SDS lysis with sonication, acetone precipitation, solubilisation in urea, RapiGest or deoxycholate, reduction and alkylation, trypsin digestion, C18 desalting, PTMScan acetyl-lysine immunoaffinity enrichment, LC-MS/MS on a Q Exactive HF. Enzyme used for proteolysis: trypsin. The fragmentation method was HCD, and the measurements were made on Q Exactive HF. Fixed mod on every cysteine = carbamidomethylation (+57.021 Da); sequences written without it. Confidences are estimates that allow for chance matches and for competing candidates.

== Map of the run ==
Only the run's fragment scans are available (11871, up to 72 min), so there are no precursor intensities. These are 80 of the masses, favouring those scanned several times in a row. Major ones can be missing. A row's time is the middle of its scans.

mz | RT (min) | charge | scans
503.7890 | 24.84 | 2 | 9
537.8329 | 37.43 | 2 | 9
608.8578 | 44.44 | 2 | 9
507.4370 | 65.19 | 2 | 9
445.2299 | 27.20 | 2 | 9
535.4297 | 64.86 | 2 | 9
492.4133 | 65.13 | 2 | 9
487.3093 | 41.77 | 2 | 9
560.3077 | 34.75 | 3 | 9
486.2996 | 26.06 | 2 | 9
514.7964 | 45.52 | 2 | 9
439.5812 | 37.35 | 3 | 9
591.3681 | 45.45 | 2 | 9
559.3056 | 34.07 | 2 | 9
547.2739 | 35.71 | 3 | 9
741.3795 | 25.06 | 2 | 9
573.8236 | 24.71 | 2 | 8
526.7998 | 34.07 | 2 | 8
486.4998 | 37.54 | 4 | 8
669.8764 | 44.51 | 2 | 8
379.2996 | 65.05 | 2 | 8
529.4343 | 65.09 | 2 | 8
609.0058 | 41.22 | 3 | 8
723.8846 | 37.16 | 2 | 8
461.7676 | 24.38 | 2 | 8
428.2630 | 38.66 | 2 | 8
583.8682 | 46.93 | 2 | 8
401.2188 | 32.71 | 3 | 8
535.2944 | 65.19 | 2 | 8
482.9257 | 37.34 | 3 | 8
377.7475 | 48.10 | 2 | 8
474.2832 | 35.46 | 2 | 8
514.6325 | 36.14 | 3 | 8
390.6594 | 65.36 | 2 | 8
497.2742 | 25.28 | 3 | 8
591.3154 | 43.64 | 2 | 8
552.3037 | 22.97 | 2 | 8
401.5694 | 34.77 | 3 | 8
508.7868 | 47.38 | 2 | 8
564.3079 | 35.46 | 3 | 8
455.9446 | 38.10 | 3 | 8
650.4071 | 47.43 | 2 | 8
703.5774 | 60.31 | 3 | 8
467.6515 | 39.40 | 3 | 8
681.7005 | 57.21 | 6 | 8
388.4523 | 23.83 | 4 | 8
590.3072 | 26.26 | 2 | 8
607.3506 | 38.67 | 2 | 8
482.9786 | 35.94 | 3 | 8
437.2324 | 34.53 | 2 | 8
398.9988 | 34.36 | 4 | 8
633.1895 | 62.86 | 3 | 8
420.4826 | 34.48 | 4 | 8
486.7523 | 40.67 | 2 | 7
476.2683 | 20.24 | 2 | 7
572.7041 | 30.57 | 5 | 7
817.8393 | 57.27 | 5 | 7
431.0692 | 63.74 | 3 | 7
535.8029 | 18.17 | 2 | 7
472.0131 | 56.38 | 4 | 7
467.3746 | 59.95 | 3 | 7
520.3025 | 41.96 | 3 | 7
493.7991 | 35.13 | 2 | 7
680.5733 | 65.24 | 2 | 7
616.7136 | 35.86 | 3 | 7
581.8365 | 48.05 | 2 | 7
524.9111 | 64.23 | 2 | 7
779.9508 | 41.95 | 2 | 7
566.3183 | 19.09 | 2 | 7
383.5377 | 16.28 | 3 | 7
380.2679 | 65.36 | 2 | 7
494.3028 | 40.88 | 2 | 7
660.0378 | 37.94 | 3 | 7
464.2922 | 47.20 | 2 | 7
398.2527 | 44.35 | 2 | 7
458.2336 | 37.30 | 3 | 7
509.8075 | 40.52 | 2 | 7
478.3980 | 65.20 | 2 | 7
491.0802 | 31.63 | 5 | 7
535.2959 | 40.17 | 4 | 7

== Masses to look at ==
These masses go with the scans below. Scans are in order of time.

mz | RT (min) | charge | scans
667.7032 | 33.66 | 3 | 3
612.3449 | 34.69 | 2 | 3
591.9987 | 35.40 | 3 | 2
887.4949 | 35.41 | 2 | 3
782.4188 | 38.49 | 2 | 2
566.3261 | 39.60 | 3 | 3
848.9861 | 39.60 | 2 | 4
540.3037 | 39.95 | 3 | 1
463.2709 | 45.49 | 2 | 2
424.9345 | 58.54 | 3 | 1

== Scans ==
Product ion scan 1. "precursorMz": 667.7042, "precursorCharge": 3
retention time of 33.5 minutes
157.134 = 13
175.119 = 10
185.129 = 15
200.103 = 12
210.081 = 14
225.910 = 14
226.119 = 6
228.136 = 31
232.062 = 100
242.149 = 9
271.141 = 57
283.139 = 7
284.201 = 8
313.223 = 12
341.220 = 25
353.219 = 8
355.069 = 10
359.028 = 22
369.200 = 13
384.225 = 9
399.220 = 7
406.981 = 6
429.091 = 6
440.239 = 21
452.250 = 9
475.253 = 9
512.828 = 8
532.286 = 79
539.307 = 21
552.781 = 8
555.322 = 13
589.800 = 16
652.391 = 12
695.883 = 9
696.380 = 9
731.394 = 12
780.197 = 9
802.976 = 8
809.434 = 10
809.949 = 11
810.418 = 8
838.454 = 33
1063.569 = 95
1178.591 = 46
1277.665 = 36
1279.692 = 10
Explained peaks:
* 1063.569 = y(10)
* 532.286 = y(10) 2+
* 271.141 = b(3)
* 1178.591 = y(11)
* 1277.665 = y(12)
* 838.454 = y(8)
* 228.136 = int(GVA)
* 341.220 = int(IGVA)
* 440.239 = y(4)
* 539.307 = y(5)
* 589.800 = y(11) 2+
* 185.129 = int(AI)
* 157.134 = int(AI-CO)
* 369.200 = y(3)
* 200.103 = int(AQ)
* 652.391 = y(6)
* 731.394 = y(14) 2+
* 175.119 = y(1)
* 809.434 = y(16) 2+
* 475.253 = y(9)-NH3 2+
* 242.149 = int(QI)
* 384.225 = b(4)
* 696.380 = y(13) 2+ isotope
* 695.883 = y(13) 2+
* 283.139 = int(PQG)
* 226.119 = int(PQ)
Top hit: AAQIGVAIVDPQGEIVAGHR
Assignment confidence: 0.50
Next best: AAQIGVAIVDPQGELVAGHR (0.50)
The sequence fits with Ile and with Leu.

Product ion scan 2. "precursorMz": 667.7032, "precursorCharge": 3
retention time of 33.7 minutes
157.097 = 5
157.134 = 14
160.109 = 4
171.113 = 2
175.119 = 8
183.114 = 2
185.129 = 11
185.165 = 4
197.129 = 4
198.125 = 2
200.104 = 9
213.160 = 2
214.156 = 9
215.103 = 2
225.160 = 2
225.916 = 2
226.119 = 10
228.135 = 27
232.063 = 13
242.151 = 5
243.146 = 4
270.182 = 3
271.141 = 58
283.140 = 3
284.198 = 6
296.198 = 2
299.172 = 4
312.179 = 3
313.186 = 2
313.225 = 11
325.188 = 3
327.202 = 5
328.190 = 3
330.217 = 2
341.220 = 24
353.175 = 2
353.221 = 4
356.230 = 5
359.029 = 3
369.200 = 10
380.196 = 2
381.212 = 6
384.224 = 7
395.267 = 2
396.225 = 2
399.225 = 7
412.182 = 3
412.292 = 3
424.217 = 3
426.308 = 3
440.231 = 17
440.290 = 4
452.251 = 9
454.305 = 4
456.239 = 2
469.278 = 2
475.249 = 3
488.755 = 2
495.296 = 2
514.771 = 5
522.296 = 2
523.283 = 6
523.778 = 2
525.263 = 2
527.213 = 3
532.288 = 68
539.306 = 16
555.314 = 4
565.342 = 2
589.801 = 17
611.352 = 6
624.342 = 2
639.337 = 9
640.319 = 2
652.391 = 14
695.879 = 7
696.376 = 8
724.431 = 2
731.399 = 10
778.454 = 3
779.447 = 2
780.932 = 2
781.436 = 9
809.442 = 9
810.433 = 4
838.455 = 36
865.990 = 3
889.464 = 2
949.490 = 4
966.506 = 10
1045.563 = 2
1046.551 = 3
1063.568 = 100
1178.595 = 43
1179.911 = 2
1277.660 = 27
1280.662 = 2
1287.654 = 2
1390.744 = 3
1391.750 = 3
Explained peaks:
* 1063.568 = y(10)
* 532.288 = y(10) 2+
* 271.141 = b(3)
* 1178.595 = y(11)
* 838.455 = y(8)
* 228.135 = int(GVA)
* 1277.660 = y(12)
* 341.220 = int(IGVA)
* 589.801 = y(11) 2+
* 539.306 = y(5)
* 157.134 = int(AI-CO)
* 652.391 = y(6)
* 185.129 = int(AI)
* 369.200 = y(3)
* 966.506 = y(9)
* 731.399 = y(14) 2+
* 226.119 = int(PQ)
* 200.104 = int(AQ)
* 781.436 = y(7)
* 639.337 = y(12) 2+
* 214.156 = int(QI-CO)
* 809.442 = y(16) 2+
* 175.119 = y(1)
* 696.376 = y(13) 2+ isotope
* 384.224 = b(4)
* 695.879 = y(13) 2+
* 399.225 = int(AIVD)
* 611.352 = b(7)
* 284.198 = int(VAI)
* 523.283 = b(6)-NH3
* 242.151 = int(QI)
* 157.097 = int(GV)
* 356.230 = a(4)
* 243.146 = a(3)
* 185.165 = int(IV-CO)
* 299.172 = int(QIG)
* 949.490 = y(9)-NH3
* 1391.750 = y(13) isotope
* 270.182 = int(IGV)
* 328.190 = int(IVD)
* 865.990 = y(17) 2+
* 1390.744 = y(13)
* 312.179 = y(2)
* 475.249 = y(9)-NH3 2+
* 283.140 = int(PQG)
* 412.182 = int(PQGE)
* 1046.551 = y(10)-NH3
* 424.217 = b(5)-NH3
* 313.186 = int(AQI)
* 171.113 = int(IG)
* 780.932 = y(15) 2+
* 523.778 = y(10)-NH3 2+
* 724.431 = b(8)
* 213.160 = int(IV)
* 1045.563 = y(10)-H2O
* 215.103 = int(VD)
* 198.125 = int(PQ-CO)
Top hit: AAQIGVAIVDPQGEIVAGHR
Assignment confidence: 0.50
Next best: AAQIGVAIVDPQGELVAGHR (0.50)
The sequence fits with Ile and with Leu.

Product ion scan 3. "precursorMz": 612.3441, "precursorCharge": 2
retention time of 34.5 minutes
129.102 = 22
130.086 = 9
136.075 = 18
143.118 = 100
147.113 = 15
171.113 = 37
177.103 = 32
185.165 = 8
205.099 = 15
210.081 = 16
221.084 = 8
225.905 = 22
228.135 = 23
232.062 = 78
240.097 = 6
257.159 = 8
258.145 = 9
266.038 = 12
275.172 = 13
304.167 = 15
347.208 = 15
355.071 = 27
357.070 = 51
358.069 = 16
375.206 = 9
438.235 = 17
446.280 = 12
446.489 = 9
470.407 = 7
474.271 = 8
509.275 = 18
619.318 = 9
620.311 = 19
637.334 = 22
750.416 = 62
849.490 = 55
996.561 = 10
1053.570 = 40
Explained peaks:
* 143.118 = a(2)
* 750.416 = y(6)
* 849.490 = y(7)
* 1053.570 = y(9)
* 171.113 = b(2)
* 177.103 = int(GF-CO)
* 228.135 = b(3)
* 129.102 = y(1)-H2O
* 637.334 = y(5)
* 620.311 = y(5)-NH3
* 509.275 = y(4)
* 136.075 = Imm-Y
* 438.235 = y(3)
* 347.208 = a(4)
* 205.099 = int(GF)
* 147.113 = y(1)
* 304.167 = int(GFV)
* 275.172 = y(2)
* 446.280 = a(5)
* 996.561 = y(8)
* 375.206 = b(4)
* 258.145 = y(2)-NH3
* 130.086 = y(1)-NH3
* 474.271 = b(5)
* 257.159 = y(2)-H2O
Top hit: GIGFVIQAYQK
Assignment confidence: 0.99

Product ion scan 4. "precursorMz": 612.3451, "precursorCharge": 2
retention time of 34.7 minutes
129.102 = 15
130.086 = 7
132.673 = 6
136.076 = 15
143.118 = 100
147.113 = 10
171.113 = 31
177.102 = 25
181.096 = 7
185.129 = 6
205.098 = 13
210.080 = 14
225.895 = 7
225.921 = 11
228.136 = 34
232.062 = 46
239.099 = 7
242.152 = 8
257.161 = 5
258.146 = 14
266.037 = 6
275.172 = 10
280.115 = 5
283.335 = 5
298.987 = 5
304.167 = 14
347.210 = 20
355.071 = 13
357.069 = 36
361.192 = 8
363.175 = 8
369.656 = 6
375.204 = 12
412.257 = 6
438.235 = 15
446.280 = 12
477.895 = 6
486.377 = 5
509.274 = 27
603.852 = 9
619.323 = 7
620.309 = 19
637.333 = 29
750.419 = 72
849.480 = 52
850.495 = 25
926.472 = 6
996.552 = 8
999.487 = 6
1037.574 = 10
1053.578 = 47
The same precursor as scan 3 and at about the same time. Shared peaks include scan 3's y(2), y(3), y(4), y(5), y(6), y(7), y(8) and y(9).
Explained peaks:
* 143.118 = a(2)
* 750.419 = y(6)
* 849.480 = y(7)
* 1053.578 = y(9)
* 228.136 = b(3)
* 171.113 = b(2)
* 637.333 = y(5)
* 509.274 = y(4)
* 177.102 = int(GF-CO)
* 347.210 = a(4)
* 620.309 = y(5)-NH3
* 136.076 = Imm-Y
* 129.102 = y(1)-H2O
* 438.235 = y(3)
* 304.167 = int(GFV)
* 258.146 = y(2)-NH3
* 205.098 = int(GF)
* 375.204 = b(4)
* 147.113 = y(1)
* 275.172 = y(2)
* 996.552 = y(8)
* 242.152 = int(IQ)
* 130.086 = y(1)-NH3
* 412.257 = int(VIQA)
* 257.161 = y(2)-H2O
Top hit: GIGFVIQAYQK
Assignment confidence: 0.99

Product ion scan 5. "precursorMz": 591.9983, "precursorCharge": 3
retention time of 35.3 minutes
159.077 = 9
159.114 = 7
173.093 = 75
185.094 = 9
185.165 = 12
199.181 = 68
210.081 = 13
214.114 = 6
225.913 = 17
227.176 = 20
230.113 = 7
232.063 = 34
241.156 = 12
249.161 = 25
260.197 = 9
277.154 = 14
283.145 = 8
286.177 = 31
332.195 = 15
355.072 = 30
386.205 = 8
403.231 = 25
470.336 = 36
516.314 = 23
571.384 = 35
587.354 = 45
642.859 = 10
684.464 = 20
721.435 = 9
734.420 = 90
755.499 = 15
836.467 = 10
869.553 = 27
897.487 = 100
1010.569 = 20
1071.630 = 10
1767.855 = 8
Explained peaks:
* 199.181 = a(2)
* 470.336 = y(4)
* 571.384 = y(5)
* 286.177 = int(AIT)
* 869.553 = y(8)
* 227.176 = b(2)
* 684.464 = y(6)
* 755.499 = y(7)
* 1071.630 = y(10)
* 260.197 = y(2)
* 230.113 = int(SAA)
Top hit: IISAASCTTNAITPILK
Assignment confidence: 0.99

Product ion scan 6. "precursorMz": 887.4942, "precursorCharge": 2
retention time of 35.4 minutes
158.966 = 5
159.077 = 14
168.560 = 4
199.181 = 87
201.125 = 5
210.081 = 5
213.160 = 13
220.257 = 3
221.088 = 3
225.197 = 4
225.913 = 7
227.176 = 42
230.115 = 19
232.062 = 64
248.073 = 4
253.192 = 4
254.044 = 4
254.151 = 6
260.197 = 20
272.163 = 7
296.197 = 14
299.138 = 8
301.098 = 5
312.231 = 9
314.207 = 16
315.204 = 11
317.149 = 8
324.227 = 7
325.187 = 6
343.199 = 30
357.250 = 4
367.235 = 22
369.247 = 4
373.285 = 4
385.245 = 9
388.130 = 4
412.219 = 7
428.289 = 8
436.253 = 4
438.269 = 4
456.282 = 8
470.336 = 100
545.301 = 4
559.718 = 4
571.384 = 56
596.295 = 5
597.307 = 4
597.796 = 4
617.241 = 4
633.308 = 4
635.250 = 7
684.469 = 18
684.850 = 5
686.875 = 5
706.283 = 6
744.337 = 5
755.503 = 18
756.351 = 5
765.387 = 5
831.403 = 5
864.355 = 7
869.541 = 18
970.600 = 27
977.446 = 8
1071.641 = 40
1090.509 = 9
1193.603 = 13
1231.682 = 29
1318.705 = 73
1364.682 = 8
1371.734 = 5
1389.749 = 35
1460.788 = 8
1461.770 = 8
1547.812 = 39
The same neutral mass as scan 5, at another charge and at about the same time. Shared peaks include that scan's b(2), y(2), y(4), y(5), y(6), y(7), y(8) and y(10).
Explained peaks:
* 470.336 = y(4)
* 199.181 = a(2)
* 1318.705 = y(12)
* 571.384 = y(5)
* 227.176 = b(2)
* 1071.641 = y(10)
* 1547.812 = y(15)
* 1389.749 = y(13)
* 343.199 = int(ISAA)
* 1231.682 = y(11)
* 970.600 = y(9)
* 367.235 = b(4)-H2O
* 260.197 = y(2)
* 230.115 = int(SAA)
* 869.541 = y(8)
* 684.469 = y(6)
* 755.503 = y(7)
* 314.207 = b(3)
* 159.077 = int(SA)
* 296.197 = b(3)-H2O
* 385.245 = b(4)
* 1090.509 = b(11)
* 456.282 = b(5)
* 317.149 = int(TTN)
* 299.138 = int(TTN-H2O)
* 1460.788 = y(14)
* 428.289 = a(5)
* 272.163 = int(ISA)
* 324.227 = int(PIL)
* 254.151 = int(ISA-H2O)
* 1371.734 = y(13)-H2O
* 201.125 = int(IS)
* 438.269 = b(5)-H2O
* 373.285 = y(3)
* 357.250 = a(4)
Top hit: IISAASCTTNAITPILK
Assignment confidence: 0.99

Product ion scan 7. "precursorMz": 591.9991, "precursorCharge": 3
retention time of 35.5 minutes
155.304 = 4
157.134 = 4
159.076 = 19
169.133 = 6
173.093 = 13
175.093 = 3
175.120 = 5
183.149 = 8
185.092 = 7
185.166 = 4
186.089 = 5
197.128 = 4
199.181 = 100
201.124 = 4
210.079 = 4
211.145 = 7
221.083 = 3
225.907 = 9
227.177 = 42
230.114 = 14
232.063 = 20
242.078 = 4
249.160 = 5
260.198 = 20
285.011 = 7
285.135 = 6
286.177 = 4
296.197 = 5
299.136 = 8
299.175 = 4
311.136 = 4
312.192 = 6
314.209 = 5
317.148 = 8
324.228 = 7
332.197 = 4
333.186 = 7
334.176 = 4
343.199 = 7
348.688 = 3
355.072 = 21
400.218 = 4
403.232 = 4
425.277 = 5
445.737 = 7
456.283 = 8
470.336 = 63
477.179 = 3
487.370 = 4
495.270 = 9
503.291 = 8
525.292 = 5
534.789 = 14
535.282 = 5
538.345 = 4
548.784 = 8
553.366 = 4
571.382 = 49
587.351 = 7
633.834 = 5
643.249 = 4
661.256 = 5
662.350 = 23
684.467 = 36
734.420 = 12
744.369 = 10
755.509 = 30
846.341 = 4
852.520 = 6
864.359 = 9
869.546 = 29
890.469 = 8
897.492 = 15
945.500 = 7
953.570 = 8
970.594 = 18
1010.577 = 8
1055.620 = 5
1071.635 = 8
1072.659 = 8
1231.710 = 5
The same neutral mass as scan 6, in a different charge state and at about the same time. Recurring here: scan 6's y(2), y(4), y(5), y(6), y(7), y(8), y(9) and y(10).
Explained peaks:
* 199.181 = a(2)
* 470.336 = y(4)
* 571.382 = y(5)
* 227.177 = b(2)
* 684.467 = y(6)
* 755.509 = y(7)
* 869.546 = y(8)
* 260.198 = y(2)
* 159.076 = int(SA)
* 970.594 = y(9)
* 230.114 = int(SAA)
* 1071.635 = y(10)
* 317.148 = int(TTN)
* 183.149 = int(PI-CO)
* 299.136 = int(TTN-H2O)
* 456.283 = b(5)
* 953.570 = y(9)-NH3
* 211.145 = int(PI)
* 324.228 = int(PIL)
* 343.199 = int(ISAA)
* 852.520 = y(8)-NH3
* 312.192 = int(ITP)
* 314.209 = b(3)
* 296.197 = b(3)-H2O
* 425.277 = int(ITPI)
* 186.089 = int(NA)
* 286.177 = int(AIT)
* 201.124 = int(IS)
* 553.366 = y(5)-H2O
* 299.175 = int(NAI)
* 400.218 = int(TNAI)
* 477.179 = int(CTTN)
Top hit: IISAASCTTNAITPILK
Assignment confidence: 0.99

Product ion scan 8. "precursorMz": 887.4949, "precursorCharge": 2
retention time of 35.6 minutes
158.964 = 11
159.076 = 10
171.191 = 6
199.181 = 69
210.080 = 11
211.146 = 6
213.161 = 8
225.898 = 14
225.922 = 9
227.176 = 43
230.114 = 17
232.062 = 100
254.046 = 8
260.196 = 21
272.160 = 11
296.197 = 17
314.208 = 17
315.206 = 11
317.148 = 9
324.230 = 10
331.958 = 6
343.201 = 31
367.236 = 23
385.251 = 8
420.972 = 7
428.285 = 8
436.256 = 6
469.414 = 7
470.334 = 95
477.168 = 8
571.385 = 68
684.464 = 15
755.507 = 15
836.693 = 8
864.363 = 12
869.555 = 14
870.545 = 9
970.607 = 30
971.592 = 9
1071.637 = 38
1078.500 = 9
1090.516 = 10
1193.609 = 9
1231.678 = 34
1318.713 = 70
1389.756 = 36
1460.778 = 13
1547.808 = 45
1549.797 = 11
The same neutral mass as scan 7, at another charge and at about the same time. Recurring here: that scan's y(2), y(4), y(5), y(6), y(7), y(8), y(9) and y(10).
Explained peaks:
* 470.334 = y(4)
* 1318.713 = y(12)
* 199.181 = a(2)
* 571.385 = y(5)
* 1547.808 = y(15)
* 227.176 = b(2)
* 1071.637 = y(10)
* 1389.756 = y(13)
* 1231.678 = y(11)
* 343.201 = int(ISAA)
* 970.607 = y(9)
* 367.236 = b(4)-H2O
* 260.196 = y(2)
* 230.114 = int(SAA)
* 296.197 = b(3)-H2O
* 314.208 = b(3)
* 755.507 = y(7)
* 684.464 = y(6)
* 869.555 = y(8)
* 1460.778 = y(14)
* 272.160 = int(ISA)
* 324.230 = int(PIL)
* 159.076 = int(SA)
* 1090.516 = b(11)
* 317.148 = int(TTN)
* 385.251 = b(4)
* 211.146 = int(PI)
Top hit: IISAASCTTNAITPILK
Assignment confidence: 0.99

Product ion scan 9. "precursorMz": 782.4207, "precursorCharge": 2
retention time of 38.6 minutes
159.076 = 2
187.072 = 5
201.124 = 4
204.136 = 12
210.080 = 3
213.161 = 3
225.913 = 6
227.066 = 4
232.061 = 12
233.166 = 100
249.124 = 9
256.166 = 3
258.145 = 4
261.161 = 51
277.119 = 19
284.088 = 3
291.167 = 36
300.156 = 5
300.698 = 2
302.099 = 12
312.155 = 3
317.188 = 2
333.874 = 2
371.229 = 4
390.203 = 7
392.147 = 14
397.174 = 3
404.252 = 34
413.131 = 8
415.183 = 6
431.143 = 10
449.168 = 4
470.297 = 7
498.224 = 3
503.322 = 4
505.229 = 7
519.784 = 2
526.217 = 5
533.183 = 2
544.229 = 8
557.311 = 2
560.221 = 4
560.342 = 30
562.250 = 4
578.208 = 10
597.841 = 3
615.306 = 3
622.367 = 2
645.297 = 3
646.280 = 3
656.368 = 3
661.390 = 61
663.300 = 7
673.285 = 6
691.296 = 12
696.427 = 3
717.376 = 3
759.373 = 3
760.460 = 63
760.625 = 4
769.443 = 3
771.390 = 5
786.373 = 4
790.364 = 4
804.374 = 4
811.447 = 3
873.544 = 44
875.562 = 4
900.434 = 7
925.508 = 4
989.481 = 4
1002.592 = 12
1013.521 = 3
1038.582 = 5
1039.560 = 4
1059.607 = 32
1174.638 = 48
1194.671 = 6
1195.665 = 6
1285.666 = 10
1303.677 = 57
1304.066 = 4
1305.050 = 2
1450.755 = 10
Explained peaks:
* 233.166 = a(2)
* 760.460 = y(8)
* 661.390 = y(7)
* 1303.677 = y(13)
* 261.161 = b(2)
* 1174.638 = y(12)
* 873.544 = y(9)
* 291.167 = y(3)
* 404.252 = y(4)
* 1059.607 = y(11)
* 560.342 = y(6)
* 277.119 = int(FE)
* 392.147 = int(FED)
* 1002.592 = y(10)
* 302.099 = int(EDG)
* 691.296 = b(6)
* 204.136 = y(2)
* 1285.666 = y(13)-H2O
* 1450.755 = y(14)
* 431.143 = int(EDGE)
* 249.124 = int(FE-CO)
* 663.300 = a(6)
* 505.229 = b(4)
* 390.203 = b(3)
* 415.183 = int(DGEI)
* 673.285 = b(6)-H2O
* 300.156 = int(GEI)
* 187.072 = int(GE)
* 371.229 = int(IVTG)
* 449.168 = int(FEDG)
* 258.145 = int(VTG)
* 503.322 = y(5)
* 201.124 = int(VT)
* 804.374 = b(7)
* 562.250 = b(5)
* 786.373 = b(7)-H2O
* 284.088 = int(EDG-H2O)
* 213.161 = int(IV)
* 159.076 = int(TG)
Top hit: IFEDGEIVTGVISGK
Assignment confidence: 0.99

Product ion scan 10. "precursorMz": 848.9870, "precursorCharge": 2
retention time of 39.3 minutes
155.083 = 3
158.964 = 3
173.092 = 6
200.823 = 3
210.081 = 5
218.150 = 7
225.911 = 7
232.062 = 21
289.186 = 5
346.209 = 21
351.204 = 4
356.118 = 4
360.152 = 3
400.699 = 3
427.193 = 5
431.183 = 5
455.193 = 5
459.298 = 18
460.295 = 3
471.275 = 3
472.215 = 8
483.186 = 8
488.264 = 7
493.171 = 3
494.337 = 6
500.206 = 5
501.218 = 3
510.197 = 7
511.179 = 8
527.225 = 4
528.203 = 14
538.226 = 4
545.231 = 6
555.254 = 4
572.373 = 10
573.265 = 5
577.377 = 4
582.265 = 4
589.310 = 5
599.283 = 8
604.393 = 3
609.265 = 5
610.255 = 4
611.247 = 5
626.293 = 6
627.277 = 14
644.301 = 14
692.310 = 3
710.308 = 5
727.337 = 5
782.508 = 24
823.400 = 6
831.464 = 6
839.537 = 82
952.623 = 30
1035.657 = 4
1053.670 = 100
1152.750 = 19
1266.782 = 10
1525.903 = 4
Explained peaks:
* 1053.670 = y(11)
* 839.537 = y(9)
* 952.623 = y(10)
* 782.508 = y(8)
* 346.209 = y(4)
* 1152.750 = y(12)
* 459.298 = y(5)
* 644.301 = b(7)
* 528.203 = b(6)-NH3
* 627.277 = b(7)-NH3
* 1266.782 = y(13)
* 572.373 = y(6)
* 218.150 = y(2)
* 545.231 = b(6)
* 173.092 = b(2)
* 626.293 = b(7)-H2O
* 494.337 = int(PILLG)
* 727.337 = b(8)-H2O
* 289.186 = y(3)
* 1035.657 = y(11)-H2O
* 527.225 = b(6)-H2O
* 360.152 = int(TSGN)
* 155.083 = b(2)-H2O
Top hit: ATSGNNVTIGPILLGAAK
Assignment confidence: 0.99

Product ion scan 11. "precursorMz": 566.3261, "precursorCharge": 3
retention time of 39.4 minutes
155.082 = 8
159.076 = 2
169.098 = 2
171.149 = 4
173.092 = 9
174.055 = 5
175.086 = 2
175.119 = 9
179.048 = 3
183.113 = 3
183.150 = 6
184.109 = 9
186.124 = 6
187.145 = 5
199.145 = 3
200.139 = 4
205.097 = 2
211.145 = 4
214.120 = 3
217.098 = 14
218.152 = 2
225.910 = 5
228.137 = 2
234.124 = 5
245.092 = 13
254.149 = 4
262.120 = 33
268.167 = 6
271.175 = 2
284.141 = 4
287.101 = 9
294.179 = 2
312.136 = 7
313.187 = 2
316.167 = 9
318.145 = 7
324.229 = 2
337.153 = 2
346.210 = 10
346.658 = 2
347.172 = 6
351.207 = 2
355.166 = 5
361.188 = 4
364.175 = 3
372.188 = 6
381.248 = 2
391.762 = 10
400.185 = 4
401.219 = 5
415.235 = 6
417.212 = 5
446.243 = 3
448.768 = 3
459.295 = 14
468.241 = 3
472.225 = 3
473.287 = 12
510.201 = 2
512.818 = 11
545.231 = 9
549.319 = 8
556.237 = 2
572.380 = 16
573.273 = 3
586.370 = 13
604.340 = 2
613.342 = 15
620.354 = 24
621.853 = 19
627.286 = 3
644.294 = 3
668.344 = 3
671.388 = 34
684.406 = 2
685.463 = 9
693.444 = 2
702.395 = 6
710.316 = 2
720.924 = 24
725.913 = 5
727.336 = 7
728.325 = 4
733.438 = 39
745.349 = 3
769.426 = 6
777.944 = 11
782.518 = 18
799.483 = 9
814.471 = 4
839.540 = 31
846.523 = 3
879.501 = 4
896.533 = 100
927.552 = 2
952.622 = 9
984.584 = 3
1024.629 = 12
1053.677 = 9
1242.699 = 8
The same neutral mass as scan 10, in a different charge state and at about the same time. The peaks in common include scan 10's y(2), y(4), y(5), y(6), y(8), y(9), y(10) and y(11).
Explained peaks:
* 839.540 = y(9)
* 782.518 = y(8)
* 572.380 = y(6)
* 459.295 = y(5)
* 346.210 = y(4)
* 391.762 = y(8) 2+
* 685.463 = y(7)
* 173.092 = b(2)
* 952.622 = y(10)
* 1053.677 = y(11)
* 545.231 = b(6)
* 155.082 = b(2)-H2O
* 727.336 = b(8)-H2O
* 268.167 = int(IGP)
* 200.139 = y(2)-H2O
* 728.325 = b(8)-NH3
* 644.294 = b(7)
* 745.349 = b(8)
* 627.286 = b(7)-NH3
* 324.229 = int(PIL)
* 218.152 = y(2)
* 313.187 = int(LGAA)
Top hit: ATSGNNVTIGPILLGAAK
Assignment confidence: 0.99

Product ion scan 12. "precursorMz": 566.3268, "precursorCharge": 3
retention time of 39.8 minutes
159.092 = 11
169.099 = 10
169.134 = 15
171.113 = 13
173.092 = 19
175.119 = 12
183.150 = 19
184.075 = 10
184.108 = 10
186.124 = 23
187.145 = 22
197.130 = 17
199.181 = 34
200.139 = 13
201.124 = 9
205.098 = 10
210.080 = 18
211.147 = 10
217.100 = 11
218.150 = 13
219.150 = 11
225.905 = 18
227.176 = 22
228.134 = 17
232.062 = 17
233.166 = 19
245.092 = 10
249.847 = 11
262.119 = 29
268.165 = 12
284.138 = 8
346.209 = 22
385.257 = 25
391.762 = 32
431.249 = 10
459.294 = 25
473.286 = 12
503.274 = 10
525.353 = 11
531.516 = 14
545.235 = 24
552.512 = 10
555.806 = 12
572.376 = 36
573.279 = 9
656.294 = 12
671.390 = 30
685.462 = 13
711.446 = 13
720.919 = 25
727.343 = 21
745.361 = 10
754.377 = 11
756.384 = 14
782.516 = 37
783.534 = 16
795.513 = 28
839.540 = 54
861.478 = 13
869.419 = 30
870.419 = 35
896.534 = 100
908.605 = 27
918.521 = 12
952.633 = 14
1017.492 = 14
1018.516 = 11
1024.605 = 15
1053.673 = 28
The same neutral mass as scan 10, at another charge and at about the same time. Shared peaks include scan 10's y(2), y(4), y(5), y(6), y(8), y(9), y(10) and y(11).
Explained peaks:
* 839.540 = y(9)
* 782.516 = y(8)
* 572.376 = y(6)
* 391.762 = y(8) 2+
* 1053.673 = y(11)
* 459.294 = y(5)
* 545.235 = b(6)
* 346.209 = y(4)
* 727.343 = b(8)-H2O
* 173.092 = b(2)
* 952.633 = y(10)
* 685.462 = y(7)
* 218.150 = y(2)
* 200.139 = y(2)-H2O
* 268.165 = int(IGP)
* 745.361 = b(8)
* 201.124 = y(2)-NH3
Top hit: ATSGNNVTIGPILLGAAK
Assignment confidence: 0.99

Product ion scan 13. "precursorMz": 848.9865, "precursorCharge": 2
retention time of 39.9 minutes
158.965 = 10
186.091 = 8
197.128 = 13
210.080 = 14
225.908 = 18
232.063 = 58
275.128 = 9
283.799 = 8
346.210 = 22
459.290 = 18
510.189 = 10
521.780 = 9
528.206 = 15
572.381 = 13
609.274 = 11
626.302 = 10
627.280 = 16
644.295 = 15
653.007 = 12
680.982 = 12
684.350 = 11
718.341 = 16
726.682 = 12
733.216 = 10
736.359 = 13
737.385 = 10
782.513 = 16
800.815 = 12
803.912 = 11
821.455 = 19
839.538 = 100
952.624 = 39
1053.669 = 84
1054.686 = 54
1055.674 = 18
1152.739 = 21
Same neutral mass as scan 12, in a different charge state and at about the same time. The peaks in common include scan 12's y(4), y(5), y(6), y(8), y(9), y(10) and y(11).
Explained peaks:
* 839.538 = y(9)
* 1053.669 = y(11)
* 952.624 = y(10)
* 346.210 = y(4)
* 1152.739 = y(12)
* 459.290 = y(5)
* 627.280 = b(7)-NH3
* 782.513 = y(8)
* 644.295 = b(7)
* 528.206 = b(6)-NH3
* 572.381 = y(6)
Top hit: ATSGNNVTIGPILLGAAK
Assignment confidence: 0.90

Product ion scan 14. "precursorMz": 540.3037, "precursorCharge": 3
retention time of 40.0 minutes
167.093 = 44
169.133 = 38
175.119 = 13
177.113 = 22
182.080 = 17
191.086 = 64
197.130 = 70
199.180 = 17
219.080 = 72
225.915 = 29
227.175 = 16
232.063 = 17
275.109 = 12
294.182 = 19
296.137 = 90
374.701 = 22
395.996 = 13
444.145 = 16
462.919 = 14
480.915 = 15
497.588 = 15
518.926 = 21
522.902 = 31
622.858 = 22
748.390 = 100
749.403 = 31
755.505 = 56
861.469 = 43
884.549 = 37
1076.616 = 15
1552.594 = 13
Explained peaks: none
Top hit: no confident match

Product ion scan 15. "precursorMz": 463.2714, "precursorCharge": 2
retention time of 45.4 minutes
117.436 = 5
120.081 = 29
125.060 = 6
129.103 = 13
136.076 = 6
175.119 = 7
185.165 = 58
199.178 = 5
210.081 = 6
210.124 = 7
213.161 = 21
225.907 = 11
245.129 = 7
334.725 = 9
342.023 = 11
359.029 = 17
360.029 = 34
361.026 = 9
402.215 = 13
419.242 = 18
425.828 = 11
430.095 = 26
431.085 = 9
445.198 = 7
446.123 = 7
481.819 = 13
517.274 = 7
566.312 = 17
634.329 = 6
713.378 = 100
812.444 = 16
Explained peaks: none
Top hit: not identified

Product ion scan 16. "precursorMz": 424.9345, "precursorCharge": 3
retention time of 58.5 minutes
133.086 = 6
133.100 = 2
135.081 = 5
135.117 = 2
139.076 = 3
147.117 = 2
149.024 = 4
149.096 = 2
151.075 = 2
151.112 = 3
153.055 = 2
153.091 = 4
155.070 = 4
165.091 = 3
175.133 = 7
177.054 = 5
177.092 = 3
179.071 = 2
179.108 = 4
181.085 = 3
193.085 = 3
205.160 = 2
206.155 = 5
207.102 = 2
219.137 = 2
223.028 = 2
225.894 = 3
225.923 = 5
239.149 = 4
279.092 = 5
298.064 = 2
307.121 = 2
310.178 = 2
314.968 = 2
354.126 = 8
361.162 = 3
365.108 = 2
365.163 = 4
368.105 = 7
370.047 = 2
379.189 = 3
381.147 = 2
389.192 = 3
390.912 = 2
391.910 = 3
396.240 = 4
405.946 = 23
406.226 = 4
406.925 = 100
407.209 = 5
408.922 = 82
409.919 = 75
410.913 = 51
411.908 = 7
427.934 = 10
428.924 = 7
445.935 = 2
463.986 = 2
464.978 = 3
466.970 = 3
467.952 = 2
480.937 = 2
Explained peaks: none
Top hit: no peptide assigned

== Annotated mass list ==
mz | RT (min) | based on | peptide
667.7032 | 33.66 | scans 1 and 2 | AAQIGVAIVDPQGEIVAGHR (I or L uncertain)
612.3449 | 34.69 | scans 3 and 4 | GIGFVIQAYQK
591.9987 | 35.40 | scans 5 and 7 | IISAASCTTNAITPILK
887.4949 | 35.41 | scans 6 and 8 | IISAASCTTNAITPILK
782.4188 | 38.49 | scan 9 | IFEDGEIVTGVISGK
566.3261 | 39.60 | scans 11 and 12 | ATSGNNVTIGPILLGAAK
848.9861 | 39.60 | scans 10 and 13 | ATSGNNVTIGPILLGAAK
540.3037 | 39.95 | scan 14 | not assigned
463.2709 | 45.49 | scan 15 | not assigned
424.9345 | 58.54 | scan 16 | not assigned